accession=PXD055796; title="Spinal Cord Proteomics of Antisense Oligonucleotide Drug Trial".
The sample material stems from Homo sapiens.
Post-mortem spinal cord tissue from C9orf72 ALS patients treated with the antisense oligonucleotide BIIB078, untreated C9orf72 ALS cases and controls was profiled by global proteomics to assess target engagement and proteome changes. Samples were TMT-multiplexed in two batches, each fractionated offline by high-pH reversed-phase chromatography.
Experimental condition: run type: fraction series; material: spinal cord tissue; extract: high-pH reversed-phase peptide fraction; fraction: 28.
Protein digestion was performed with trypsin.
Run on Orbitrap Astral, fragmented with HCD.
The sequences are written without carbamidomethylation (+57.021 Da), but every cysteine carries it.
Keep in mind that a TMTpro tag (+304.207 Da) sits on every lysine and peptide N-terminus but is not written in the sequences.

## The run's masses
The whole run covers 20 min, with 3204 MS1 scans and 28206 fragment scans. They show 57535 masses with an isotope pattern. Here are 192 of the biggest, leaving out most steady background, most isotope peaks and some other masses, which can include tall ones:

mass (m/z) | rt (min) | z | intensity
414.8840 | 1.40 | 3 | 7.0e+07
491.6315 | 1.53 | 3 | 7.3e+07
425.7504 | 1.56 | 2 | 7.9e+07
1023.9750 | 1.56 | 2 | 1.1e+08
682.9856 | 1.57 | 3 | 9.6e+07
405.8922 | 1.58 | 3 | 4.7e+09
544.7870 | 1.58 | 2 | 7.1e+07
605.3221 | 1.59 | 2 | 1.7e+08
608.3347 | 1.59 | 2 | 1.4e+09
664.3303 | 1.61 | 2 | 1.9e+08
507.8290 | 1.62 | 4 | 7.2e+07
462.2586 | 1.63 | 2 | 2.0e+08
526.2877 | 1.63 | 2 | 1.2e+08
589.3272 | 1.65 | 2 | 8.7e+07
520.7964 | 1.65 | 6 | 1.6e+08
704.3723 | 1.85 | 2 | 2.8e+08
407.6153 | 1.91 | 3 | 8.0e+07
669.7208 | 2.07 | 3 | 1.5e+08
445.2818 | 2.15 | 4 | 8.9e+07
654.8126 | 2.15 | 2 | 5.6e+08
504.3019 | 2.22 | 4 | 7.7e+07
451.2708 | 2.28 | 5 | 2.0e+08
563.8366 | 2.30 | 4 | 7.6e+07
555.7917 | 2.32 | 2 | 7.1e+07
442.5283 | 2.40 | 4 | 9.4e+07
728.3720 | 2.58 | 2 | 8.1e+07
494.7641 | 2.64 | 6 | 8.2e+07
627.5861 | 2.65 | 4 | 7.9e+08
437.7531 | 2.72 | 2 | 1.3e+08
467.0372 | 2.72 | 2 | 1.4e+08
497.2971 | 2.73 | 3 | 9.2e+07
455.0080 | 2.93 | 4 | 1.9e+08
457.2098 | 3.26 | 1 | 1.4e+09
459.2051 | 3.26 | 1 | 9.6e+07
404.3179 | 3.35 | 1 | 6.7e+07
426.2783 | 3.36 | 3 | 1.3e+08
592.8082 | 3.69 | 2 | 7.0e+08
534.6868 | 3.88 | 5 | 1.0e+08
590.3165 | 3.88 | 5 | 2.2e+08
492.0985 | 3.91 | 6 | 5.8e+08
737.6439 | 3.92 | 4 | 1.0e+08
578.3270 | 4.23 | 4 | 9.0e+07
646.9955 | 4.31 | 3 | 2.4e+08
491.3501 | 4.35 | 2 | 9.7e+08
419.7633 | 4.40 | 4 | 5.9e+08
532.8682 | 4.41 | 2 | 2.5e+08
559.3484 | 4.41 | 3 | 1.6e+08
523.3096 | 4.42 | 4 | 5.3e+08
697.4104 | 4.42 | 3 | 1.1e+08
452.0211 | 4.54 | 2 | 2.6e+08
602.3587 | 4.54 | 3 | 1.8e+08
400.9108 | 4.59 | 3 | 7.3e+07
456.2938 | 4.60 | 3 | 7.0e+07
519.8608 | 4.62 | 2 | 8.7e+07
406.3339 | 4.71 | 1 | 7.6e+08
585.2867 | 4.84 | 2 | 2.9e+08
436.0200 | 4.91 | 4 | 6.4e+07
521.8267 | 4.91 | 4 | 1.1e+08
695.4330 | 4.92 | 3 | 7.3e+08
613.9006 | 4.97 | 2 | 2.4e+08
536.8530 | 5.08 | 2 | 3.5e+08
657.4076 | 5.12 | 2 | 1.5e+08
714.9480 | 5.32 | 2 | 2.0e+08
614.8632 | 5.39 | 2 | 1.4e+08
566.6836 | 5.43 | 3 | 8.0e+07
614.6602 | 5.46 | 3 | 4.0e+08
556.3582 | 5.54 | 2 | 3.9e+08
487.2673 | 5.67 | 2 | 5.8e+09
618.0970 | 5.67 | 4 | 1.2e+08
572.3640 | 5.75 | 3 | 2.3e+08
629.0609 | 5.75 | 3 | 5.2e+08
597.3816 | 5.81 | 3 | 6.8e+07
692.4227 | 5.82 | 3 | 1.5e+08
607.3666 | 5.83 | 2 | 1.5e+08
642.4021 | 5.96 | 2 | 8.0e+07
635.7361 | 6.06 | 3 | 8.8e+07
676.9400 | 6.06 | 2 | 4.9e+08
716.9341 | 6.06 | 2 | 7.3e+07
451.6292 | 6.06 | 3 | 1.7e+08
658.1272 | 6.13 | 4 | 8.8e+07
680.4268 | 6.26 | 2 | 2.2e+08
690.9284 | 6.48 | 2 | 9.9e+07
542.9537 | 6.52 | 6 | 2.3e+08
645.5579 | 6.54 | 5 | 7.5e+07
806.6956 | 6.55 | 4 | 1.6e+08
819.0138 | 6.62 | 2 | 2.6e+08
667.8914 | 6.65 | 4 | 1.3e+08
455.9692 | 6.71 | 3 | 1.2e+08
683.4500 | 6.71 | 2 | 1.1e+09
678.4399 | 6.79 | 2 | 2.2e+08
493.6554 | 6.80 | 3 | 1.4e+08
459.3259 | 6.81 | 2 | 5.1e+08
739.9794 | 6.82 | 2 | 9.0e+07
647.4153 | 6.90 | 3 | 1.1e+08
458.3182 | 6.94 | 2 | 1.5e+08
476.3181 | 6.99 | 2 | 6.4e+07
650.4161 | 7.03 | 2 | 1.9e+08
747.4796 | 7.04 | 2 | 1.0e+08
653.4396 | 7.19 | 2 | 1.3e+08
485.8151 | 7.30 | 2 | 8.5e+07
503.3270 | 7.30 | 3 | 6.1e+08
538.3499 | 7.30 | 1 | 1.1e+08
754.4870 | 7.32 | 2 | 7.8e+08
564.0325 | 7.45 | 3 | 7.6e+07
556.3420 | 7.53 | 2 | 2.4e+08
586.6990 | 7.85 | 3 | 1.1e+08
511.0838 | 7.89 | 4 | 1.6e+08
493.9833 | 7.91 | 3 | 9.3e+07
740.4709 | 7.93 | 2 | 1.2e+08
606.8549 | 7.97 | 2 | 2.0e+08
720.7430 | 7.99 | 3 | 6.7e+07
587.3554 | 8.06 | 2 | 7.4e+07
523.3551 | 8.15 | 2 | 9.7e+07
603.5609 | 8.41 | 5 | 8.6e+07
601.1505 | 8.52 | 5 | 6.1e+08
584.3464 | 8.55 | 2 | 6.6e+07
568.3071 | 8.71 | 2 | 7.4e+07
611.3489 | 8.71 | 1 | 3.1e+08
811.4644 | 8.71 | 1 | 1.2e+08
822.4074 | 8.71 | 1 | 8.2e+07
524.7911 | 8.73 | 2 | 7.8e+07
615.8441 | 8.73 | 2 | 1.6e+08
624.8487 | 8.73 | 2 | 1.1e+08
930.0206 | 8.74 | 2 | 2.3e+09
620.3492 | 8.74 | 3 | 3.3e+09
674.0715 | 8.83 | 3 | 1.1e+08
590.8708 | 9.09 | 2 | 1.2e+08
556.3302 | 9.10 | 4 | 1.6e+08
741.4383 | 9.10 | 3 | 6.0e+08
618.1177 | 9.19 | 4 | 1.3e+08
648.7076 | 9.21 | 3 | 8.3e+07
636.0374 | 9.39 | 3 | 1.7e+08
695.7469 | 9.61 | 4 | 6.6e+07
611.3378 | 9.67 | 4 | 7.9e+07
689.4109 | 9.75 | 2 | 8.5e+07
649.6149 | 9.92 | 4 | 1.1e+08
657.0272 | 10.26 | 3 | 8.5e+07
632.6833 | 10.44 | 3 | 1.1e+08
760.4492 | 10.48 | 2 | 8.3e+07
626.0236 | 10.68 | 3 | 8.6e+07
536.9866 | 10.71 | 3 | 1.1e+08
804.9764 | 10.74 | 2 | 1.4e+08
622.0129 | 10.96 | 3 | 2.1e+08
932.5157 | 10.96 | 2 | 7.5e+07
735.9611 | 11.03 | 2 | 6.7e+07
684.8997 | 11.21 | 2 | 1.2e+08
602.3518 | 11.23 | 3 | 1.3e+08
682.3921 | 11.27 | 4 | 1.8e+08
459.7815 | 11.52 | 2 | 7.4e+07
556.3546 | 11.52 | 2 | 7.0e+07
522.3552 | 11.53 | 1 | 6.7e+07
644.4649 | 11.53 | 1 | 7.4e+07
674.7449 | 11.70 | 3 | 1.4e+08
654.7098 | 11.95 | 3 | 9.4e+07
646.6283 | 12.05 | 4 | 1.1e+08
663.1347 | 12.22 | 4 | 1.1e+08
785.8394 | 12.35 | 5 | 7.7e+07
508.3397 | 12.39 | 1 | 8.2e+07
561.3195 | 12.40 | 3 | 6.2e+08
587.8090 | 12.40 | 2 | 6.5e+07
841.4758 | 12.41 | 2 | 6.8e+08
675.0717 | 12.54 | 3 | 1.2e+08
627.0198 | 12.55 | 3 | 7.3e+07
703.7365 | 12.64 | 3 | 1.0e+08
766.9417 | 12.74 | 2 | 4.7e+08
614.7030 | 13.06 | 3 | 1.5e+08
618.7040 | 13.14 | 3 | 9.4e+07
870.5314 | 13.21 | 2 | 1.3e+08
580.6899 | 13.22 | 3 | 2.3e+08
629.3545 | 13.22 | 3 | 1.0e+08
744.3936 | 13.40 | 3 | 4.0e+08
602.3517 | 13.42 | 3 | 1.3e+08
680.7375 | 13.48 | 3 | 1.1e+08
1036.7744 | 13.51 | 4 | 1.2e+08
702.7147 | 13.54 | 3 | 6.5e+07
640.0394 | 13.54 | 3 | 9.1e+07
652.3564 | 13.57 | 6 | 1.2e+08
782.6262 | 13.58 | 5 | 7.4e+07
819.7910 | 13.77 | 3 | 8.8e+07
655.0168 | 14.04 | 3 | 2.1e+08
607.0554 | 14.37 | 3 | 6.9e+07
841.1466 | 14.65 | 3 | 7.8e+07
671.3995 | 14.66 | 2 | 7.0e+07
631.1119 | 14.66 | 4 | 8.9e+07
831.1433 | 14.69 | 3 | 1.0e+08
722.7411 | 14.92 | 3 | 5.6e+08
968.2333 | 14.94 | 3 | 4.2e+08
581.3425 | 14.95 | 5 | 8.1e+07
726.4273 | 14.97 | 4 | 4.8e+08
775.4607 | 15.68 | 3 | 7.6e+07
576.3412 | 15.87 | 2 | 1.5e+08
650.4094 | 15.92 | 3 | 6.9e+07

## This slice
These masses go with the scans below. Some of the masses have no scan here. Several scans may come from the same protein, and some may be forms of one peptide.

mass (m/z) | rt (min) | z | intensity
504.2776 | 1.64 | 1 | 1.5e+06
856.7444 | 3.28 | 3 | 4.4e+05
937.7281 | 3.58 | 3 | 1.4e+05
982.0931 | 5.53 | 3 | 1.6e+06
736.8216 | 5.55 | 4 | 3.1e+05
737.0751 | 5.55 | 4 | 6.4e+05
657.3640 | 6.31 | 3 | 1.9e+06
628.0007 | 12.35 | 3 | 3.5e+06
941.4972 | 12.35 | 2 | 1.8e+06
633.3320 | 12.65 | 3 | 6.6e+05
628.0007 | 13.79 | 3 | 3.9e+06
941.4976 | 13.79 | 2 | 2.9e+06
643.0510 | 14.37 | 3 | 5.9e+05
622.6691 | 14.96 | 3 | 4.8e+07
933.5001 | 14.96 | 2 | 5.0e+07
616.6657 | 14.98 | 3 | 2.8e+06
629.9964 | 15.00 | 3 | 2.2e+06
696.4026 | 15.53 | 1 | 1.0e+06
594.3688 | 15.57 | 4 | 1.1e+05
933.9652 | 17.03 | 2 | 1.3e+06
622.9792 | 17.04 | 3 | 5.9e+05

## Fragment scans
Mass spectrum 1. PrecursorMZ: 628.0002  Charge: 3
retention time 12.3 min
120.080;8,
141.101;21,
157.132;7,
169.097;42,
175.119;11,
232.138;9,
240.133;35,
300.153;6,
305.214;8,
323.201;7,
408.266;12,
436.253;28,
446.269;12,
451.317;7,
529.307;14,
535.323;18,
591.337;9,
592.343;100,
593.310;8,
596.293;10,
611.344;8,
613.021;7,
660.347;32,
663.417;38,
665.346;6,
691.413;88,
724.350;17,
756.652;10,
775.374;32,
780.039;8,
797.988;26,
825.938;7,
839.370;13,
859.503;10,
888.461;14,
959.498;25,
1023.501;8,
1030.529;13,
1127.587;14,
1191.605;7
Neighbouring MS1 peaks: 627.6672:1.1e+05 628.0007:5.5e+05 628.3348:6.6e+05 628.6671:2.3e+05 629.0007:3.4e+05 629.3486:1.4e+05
Peak annotations: y1 175.12 | y2 232.14 | y4 446.27 | y5 593.31 | y6 724.35 | y7 839.37 | y9 1023.50 | y11 1191.61 | y11++ 596.29 | b1 436.25 | b2 535.32 | b3 592.34 | b4 691.41 | b6 859.50 | y5-CH4SO 529.31 | y6-CH4SO 660.35 | y7-CH4SO 775.37 | y8-CH4SO 888.46 | y9-CH4SO 959.50 | y10-CH4SO 1030.53 | y11-CH4SO 1127.59 | y13-H2O++ 665.35 | a1 408.27 | a4 663.42 | int(PA-CO) 141.10 | int(PA) 169.10 | int(PAA) 240.13 | int(ALD) 300.15 | whole tag 305.21
Candidate peptides:
  MVGVPAALDMM[Oxidation]LTGR, 0.90
  MVGVPAALDM[Oxidation]MLTGR, 0.05

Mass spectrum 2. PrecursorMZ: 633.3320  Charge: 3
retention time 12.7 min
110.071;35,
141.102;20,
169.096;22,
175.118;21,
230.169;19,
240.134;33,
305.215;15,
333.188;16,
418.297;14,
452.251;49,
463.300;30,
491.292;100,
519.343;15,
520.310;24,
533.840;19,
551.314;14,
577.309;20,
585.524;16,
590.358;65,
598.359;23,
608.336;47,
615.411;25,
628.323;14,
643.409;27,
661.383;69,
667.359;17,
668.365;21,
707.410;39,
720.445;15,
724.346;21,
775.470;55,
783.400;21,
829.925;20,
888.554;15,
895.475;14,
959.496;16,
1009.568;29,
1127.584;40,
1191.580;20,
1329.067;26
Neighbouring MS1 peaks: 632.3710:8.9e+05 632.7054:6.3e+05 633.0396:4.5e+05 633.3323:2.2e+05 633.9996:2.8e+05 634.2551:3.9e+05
Against scan 1, this peptide measures about 16.00 Da heavier. Recurring here: scan 1's y1, y6 and y11. Moved by the same mass: scan 1's b1 to 452.25, b2 to 551.31, b3 to 608.34, b4 to 707.41.
Peak annotations: y1 175.12 | y3 333.19 | y5 577.31 | y6 724.35 | y11 1191.58 | b1 452.25 | b2 551.31 | b3 608.34 | b4 707.41 | y9-CH4SO 959.50 | y11-CH4SO 1127.58 | b4-CH4SO 643.41 | int(PAA) 240.13 | whole tag 305.22
Candidate peptides:
  M[Oxidation]VGVPAALDM[Oxidation]MLTGR, 0.95

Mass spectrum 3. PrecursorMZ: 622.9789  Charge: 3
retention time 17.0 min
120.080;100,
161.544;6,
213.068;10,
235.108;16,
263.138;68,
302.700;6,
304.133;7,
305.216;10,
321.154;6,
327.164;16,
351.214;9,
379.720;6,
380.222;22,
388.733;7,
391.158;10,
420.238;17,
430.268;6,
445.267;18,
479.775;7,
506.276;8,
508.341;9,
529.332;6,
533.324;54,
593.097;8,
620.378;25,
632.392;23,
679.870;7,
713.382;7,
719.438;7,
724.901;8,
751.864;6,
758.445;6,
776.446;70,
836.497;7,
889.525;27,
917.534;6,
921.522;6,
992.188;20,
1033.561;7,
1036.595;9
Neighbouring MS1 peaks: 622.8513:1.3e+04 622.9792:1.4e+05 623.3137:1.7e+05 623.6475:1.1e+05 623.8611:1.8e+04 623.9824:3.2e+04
Peak annotations: y2 263.14 | b1 420.24 | b2 533.32 | b3 632.39 | b5 776.45 | b6 889.53 | b7 1036.60 | int(FS) 235.11 | imm. F 120.08
Candidate peptides:
  DLVSGLFSFSSCPF, 0.99

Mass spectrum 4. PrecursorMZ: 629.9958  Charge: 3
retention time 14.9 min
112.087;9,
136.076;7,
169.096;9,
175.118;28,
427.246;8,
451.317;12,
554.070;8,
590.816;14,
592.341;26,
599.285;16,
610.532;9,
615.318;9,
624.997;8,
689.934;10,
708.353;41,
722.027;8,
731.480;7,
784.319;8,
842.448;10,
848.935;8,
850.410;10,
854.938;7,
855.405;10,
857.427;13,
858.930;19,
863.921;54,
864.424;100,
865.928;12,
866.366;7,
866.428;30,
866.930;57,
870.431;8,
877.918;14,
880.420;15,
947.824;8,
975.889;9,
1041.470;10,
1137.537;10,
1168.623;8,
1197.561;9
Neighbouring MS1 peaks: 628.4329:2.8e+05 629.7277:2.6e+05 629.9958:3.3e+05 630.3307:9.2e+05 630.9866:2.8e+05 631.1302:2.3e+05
Peak annotations: y1 175.12 | y6 708.35 | y11 1197.56 | y11++ 599.29 | b3 592.34 | imm. R-NH3 112.09
Candidate peptides:
  MVGVPAALDMMLTGR + a sodium ion in place of a proton (+21.982 Da) (site open), 0.40
  something unlisted, 0.60

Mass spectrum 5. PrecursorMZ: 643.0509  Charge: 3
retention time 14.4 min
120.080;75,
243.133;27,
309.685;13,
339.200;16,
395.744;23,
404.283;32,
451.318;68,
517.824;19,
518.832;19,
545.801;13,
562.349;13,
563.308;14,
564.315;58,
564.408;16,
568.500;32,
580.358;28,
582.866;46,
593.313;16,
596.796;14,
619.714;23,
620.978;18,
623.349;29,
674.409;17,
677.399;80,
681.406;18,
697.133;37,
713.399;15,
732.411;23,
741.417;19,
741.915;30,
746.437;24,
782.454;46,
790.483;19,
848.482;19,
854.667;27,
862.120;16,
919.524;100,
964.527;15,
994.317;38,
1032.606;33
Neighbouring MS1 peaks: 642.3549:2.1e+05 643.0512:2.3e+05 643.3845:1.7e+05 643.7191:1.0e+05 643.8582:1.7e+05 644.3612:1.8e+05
Peak annotations: y1 451.32 | y2 580.36 | y3 681.41 | y4 782.45 | y10++ 746.44 | b2 564.32 | b3 677.40 | b4 790.48 | b5 919.52 | b6 1032.61 | y2-H2O 562.35 | int(LE) 243.13
Candidate peptides:
  MQLLEIITTEK, 0.99

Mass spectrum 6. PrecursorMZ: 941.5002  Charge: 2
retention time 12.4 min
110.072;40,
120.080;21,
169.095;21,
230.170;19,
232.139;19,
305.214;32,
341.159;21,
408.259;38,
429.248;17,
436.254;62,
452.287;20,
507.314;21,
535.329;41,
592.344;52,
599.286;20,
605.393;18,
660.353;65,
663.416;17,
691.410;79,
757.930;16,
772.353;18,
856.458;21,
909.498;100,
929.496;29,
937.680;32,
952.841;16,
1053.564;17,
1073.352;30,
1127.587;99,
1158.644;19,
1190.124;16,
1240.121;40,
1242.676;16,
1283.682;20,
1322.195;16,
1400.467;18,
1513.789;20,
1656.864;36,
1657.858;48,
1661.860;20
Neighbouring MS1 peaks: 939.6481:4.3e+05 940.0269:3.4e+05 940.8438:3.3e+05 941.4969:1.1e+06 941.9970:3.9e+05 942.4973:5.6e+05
Peak annotations: y2 232.14 | b1 436.25 | b2 535.33 | b3 592.34 | b4 691.41 | b9 1158.64 | y4-NH3 429.25 | y11-CH4SO 1127.59 | y13-CH4SO 1283.68 | a1 408.26 | a4 663.42 | prec-CH4SO++ 909.50 | int(PAALDM) 599.29 | whole tag 305.21
Candidate peptides:
  MVGVPAALDMM[Oxidation]LTGR, 0.45
  MVGVPAALDM[Oxidation]MLTGR, 0.45

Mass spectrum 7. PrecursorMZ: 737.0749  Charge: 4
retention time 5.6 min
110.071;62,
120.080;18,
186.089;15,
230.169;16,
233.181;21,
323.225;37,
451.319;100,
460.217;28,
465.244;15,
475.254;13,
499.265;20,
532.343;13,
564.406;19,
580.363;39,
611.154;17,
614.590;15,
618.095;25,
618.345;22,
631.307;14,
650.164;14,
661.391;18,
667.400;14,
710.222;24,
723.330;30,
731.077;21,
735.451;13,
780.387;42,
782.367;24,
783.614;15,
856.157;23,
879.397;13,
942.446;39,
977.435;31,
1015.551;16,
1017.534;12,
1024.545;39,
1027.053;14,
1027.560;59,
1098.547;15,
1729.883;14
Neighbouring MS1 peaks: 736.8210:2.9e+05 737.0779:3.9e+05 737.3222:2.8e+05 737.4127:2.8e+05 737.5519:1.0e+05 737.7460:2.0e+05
Peak annotations: y1 451.32 | y2 580.36 | y3 667.40 | y5 942.45 | y7 1098.55 | b1 465.24 | b3 723.33 | imm. F 120.08
Candidate peptides:
  CEEGQCVCDEGFAGVDCSEK at M+1, 0.90

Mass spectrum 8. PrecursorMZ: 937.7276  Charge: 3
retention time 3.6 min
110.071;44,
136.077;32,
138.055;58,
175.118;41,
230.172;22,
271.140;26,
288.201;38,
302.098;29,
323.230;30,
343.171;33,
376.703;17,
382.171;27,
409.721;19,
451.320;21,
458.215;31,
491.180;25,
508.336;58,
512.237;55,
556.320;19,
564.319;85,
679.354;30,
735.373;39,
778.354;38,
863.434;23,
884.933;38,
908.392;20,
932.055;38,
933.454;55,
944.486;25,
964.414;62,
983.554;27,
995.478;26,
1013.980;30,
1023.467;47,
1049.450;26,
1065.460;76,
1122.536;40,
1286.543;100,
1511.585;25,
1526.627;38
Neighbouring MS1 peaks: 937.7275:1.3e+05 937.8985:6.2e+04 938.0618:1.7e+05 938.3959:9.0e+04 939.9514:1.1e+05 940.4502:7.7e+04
Peak annotations: y1 175.12 | y2 288.20 | y6 778.35 | y8 964.41 | y9 1065.46 | b2 564.32 | b4 735.37 | b5 863.43 | b6 1023.47 | b7 1122.54 | b10 1526.63 | y13-H2O 1511.59 | prec-NH3+++ 932.06 | int(VNG) 271.14 | int(DEG) 302.10 | imm. Y 136.08
Candidate peptides:
  CVNGQCVCDEGYTGEDCSQLR, 0.99

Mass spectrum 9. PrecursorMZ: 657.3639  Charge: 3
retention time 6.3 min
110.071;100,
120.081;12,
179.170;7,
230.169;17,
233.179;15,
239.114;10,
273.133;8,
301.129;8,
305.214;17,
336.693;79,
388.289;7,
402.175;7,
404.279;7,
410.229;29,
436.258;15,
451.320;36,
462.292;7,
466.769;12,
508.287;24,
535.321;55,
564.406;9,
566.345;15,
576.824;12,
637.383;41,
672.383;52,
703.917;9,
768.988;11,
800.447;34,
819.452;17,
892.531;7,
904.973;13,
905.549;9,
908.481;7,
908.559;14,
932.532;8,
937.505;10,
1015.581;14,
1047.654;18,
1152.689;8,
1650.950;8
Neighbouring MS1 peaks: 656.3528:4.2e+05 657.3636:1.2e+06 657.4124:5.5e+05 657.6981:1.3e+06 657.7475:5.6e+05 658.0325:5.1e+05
Peak annotations: y1 451.32 | y2 566.35 | y3 637.38 | y4 800.45 | y5 937.51 | b1 436.26 | b2 535.32 | b3 672.38 | b3++ 336.69 | b4 819.45 | b4++ 410.23 | b5 932.53 | b5++ 466.77 | b6-H2O 1015.58 | b6-H2O++ 508.29 | b7-H2O++ 576.82 | int(TH) 239.11 | int(HY-CO) 273.13 | int(HY) 301.13 | int(THY) 402.18 | imm. H 110.07 | imm. F 120.08 | whole tag 305.21
Candidate peptides:
  MVHFLTHYADK, 0.99

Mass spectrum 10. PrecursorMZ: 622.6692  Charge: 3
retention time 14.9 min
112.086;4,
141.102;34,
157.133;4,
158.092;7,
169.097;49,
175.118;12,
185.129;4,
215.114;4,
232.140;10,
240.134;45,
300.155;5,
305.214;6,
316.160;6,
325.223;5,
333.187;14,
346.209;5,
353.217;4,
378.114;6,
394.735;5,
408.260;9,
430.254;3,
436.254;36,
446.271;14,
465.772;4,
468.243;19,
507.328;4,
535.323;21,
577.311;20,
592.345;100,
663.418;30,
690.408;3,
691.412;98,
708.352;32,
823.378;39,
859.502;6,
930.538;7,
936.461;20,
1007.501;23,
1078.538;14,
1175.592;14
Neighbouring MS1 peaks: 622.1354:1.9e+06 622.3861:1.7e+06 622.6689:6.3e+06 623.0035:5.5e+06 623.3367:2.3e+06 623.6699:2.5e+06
Compared with scan 1, the neutral mass is about 15.99 Da lighter. Shared peaks include that scan's b1, b2, b3, b4, b6, y1, y2 and y4. Shifted by that mass: scan 1's y5 to 577.31, y6 to 708.35, y7 to 823.38, y9 to 1007.50, y11 to 1175.59.
Peak annotations: y1 175.12 | y2 232.14 | y3 333.19 | y4 446.27 | y5 577.31 | y6 708.35 | y7 823.38 | y8 936.46 | y9 1007.50 | y10 1078.54 | y11 1175.59 | b1 436.25 | b2 535.32 | b3 592.35 | b4 691.41 | b6 859.50 | b7 930.54 | y1-NH3 158.09 | y2-NH3 215.11 | y3-NH3 316.16 | a1 408.26 | a2 507.33 | a4 663.42 | int(PA-CO) 141.10 | int(AL-CO) 157.13 | int(PA) 169.10 | int(AL) 185.13 | int(PAA) 240.13 | int(ALD) 300.16 | int(VGVP) 353.22 | int(DMM) 378.11 | int(PAALD) 468.24 | imm. R-NH3 112.09 | whole tag 305.21
Candidate peptides:
  MVGVPAALDMMLTGR, 0.99

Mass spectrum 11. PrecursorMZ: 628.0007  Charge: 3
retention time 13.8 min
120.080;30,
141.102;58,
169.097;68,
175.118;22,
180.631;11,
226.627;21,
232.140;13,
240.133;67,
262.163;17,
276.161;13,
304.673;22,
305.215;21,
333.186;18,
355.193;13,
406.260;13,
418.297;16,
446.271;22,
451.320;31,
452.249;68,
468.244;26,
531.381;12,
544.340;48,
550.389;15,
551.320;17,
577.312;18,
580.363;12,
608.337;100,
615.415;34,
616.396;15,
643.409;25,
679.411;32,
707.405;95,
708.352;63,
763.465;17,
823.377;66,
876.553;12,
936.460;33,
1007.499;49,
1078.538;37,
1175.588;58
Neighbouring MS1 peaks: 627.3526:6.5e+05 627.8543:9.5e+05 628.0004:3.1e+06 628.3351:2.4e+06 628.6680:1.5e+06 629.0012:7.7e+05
Same precursor as scan 1, but 2 min later. A modification may sit on another residue here, which would move the fragments between the two sites. Shared peaks include that scan's y1, y2 and y4.
Peak annotations: y1 175.12 | y2 232.14 | y3 333.19 | y4 446.27 | y5 577.31 | y6 708.35 | y7 823.38 | y8 936.46 | y9 1007.50 | y10 1078.54 | y11 1175.59 | b1 452.25 | b2 551.32 | b3 608.34 | b4 707.41 | b3-CH4SO 544.34 | b4-CH4SO 643.41 | a4 679.41 | int(PA-CO) 141.10 | int(PA) 169.10 | int(PAA) 240.13 | int(PAALD) 468.24 | whole tag 305.22
Candidate peptides:
  M[Oxidation]VGVPAALDMMLTGR, 0.99

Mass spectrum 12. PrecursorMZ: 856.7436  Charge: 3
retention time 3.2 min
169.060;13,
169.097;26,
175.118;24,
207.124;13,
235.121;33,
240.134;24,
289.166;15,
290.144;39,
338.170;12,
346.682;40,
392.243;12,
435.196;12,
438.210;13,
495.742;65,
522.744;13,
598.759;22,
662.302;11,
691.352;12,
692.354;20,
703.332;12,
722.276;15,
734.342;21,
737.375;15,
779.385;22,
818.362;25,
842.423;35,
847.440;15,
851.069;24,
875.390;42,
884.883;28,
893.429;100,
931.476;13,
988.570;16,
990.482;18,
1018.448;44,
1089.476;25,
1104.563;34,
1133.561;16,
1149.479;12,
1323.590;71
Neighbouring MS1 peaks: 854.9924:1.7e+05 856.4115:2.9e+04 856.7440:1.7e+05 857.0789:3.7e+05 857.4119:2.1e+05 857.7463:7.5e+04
Peak annotations: y1 175.12 | y2 290.14 | y6 703.33 | y7 818.36 | y9 1018.45 | y10 1089.48 | y12 1323.59 | y12++ 662.30 | b1 392.24 | b4 692.35 | b5 779.39 | b6 893.43 | b7 990.48 | prec-NH3+++ 851.07 | int(PA) 169.10 | int(PH-CO) 207.12 | int(PH) 235.12 | int(PAA) 240.13
Candidate peptides:
  SQGDSNPAAIPHAAEDIQGDDR, 0.99

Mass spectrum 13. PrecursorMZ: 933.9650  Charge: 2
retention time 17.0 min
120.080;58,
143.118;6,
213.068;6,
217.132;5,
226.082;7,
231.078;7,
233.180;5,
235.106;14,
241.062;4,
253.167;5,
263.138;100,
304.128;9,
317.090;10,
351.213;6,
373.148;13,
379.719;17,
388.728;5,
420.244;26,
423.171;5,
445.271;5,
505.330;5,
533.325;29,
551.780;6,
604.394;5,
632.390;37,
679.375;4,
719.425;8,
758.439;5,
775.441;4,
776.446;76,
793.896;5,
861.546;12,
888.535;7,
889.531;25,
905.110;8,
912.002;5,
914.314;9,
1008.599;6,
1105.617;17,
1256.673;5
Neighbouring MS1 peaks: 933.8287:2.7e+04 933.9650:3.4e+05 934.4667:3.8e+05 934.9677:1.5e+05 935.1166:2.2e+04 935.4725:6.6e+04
The same neutral mass as scan 3, in a different charge state and at about the same time. The peaks in common include scan 3's b1, b2, b3, b5, b6 and y2.
Peak annotations: y2 263.14 | y3 423.17 | b1 420.24 | b2 533.33 | b3 632.39 | b4 719.43 | b5 776.45 | b6 889.53 | b5-H2O 758.44 | b8-H2O 1105.62 | a2 505.33 | a3 604.39 | int(FS) 235.11 | imm. F 120.08
Candidate peptides:
  DLVSGLFSFSSCPF, 0.99

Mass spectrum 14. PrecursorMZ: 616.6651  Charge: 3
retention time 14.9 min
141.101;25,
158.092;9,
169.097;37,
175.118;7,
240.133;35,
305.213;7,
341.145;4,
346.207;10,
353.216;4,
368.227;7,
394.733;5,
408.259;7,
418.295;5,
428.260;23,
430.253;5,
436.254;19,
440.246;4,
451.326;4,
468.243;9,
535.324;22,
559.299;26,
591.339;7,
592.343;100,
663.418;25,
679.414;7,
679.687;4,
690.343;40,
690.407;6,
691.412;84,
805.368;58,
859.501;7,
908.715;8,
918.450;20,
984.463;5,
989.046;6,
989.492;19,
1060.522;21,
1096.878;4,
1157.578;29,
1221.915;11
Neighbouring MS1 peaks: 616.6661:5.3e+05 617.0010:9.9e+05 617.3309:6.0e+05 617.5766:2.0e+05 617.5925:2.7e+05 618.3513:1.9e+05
Compared with scan 10, this peptide measures about 18.01 Da lighter. Shared peaks include scan 10's b1, b2, b3, b4, b6 and y1. Moved by the same mass: that scan's y4 to 428.26, y5 to 559.30, y6 to 690.34, y7 to 805.37, y8 to 918.45.
Peak annotations: y1 175.12 | y3++ 158.09 | y4 428.26 | y5 559.30 | y6 690.34 | y7 805.37 | y8 918.45 | y9 989.49 | y10 1060.52 | y11 1157.58 | b1 436.25 | b2 535.32 | b3 592.34 | b4 691.41 | b6 859.50 | a1 408.26 | a4 663.42 | int(PA-CO) 141.10 | int(PA) 169.10 | int(PAA) 240.13 | int(VGVP) 353.22 | int(PAALD) 468.24 | whole tag 305.21
Candidate peptides:
  MVGVPAALDMMLT[Dehydrated]GR, 0.80
  something unlisted, 0.20

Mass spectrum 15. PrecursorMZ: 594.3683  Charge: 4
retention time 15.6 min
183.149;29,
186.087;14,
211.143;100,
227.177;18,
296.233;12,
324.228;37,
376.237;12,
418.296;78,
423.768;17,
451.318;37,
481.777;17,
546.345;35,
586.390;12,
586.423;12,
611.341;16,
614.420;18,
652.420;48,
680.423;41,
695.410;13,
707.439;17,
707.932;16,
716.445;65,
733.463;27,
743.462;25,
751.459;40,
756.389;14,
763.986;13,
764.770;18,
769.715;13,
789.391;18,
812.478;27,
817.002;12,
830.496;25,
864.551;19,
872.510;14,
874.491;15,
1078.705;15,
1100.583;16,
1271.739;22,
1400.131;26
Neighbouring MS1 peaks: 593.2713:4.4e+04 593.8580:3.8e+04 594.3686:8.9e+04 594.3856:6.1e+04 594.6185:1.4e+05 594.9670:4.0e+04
Peak annotations: y1 451.32 | y6++ 546.35 | y8++ 652.42 | y9++ 716.45 | b1 418.30 | b3 614.42 | b4 743.46 | b5 830.50 | y9-H2O++ 707.44 | y9-NH3++ 707.93 | y10-H2O++ 763.99 | y12-NH3++ 872.51 | b5-H2O 812.48 | a3 586.42
Candidate peptides:
  LPVESIQIVLEELRK, 0.99

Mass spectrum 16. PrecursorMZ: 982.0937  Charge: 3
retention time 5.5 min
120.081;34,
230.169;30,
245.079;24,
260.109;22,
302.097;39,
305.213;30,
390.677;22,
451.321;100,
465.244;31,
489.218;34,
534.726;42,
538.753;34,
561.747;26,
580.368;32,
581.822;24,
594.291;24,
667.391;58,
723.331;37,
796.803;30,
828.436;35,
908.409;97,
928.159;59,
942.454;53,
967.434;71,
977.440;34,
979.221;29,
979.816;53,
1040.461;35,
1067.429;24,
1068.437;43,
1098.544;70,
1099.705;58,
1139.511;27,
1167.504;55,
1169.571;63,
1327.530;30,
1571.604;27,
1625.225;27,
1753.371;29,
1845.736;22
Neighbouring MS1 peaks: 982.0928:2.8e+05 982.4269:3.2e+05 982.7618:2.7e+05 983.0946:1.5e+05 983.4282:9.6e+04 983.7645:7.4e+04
Peak annotations: y1 451.32 | y2 580.37 | y3 667.39 | y5 942.45 | y7 1098.54 | y8 1169.57 | b1 465.24 | b2 594.29 | b3 723.33 | b5 908.41 | b6 1068.44 | b7 1167.50 | b8 1327.53 | b10 1571.60 | a7 1139.51 | int(DE) 245.08 | int(DEG) 302.10 | imm. F 120.08 | whole tag 305.21
Candidate peptides:
  CEEGQCVCDEGFAGVDCSEK, 0.99

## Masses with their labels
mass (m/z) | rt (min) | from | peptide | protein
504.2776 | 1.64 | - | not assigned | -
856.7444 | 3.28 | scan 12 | SQGDSNPAAIPHAAEDIQGDDR | PAFAH1B2
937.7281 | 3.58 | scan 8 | CVNGQCVCDEGYTGEDCSQLR | TNC
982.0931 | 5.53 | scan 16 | CEEGQCVCDEGFAGVDCSEK | TNC
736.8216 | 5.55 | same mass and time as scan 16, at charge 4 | CEEGQCVCDEGFAGVDCSEK | TNC
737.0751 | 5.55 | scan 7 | CEEGQCVCDEGFAGVDCSEK at M+1 | TNC
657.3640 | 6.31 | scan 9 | MVHFLTHYADK | CCDC47
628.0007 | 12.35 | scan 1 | MVGVPAALDMM[Oxidation]LTGR (site uncertain) | HADHA
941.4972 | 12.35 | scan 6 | MVGVPAALDMM[Oxidation]LTGR (site uncertain) | HADHA
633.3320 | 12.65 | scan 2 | M[Oxidation]VGVPAALDM[Oxidation]MLTGR | HADHA
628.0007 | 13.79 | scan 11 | M[Oxidation]VGVPAALDMMLTGR | HADHA
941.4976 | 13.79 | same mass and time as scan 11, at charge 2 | M[Oxidation]VGVPAALDMMLTGR | HADHA
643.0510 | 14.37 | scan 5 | MQLLEIITTEK | HADHA
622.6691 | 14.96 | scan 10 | MVGVPAALDMMLTGR | HADHA
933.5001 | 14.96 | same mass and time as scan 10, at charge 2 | MVGVPAALDMMLTGR | HADHA
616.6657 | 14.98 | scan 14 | MVGVPAALDMMLT[Dehydrated]GR (uncertain) | HADHA, if the peptide is right
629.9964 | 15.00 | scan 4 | MVGVPAALDMMLTGR with a sodium ion in place of a proton (+21.982 Da); the site is not settled (only a guess) | HADHA, if the peptide is right
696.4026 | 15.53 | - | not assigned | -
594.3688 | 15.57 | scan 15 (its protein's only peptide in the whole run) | LPVESIQIVLEELRK | VPS25 (rests on one peptide)
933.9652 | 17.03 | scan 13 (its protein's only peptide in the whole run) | DLVSGLFSFSSCPF | ENTPD2 (rests on one peptide)
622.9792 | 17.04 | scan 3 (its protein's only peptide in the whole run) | DLVSGLFSFSSCPF | ENTPD2 (rests on one peptide)

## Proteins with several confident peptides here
- Scans 1, 2, 5, 6, 10 and 11: 2 peptides of Trifunctional enzyme subunit alpha, mitochondrial (HADHA, P40939). These scans cover residues 191-205 and 506-516 of its 763 residues. Scans 4 and 14 may belong here too.
- Scans 7, 8 and 16: 2 peptides of Tenascin (TNC, P24821). These scans cover residues 356-375 and 418-438 of its 2201 residues.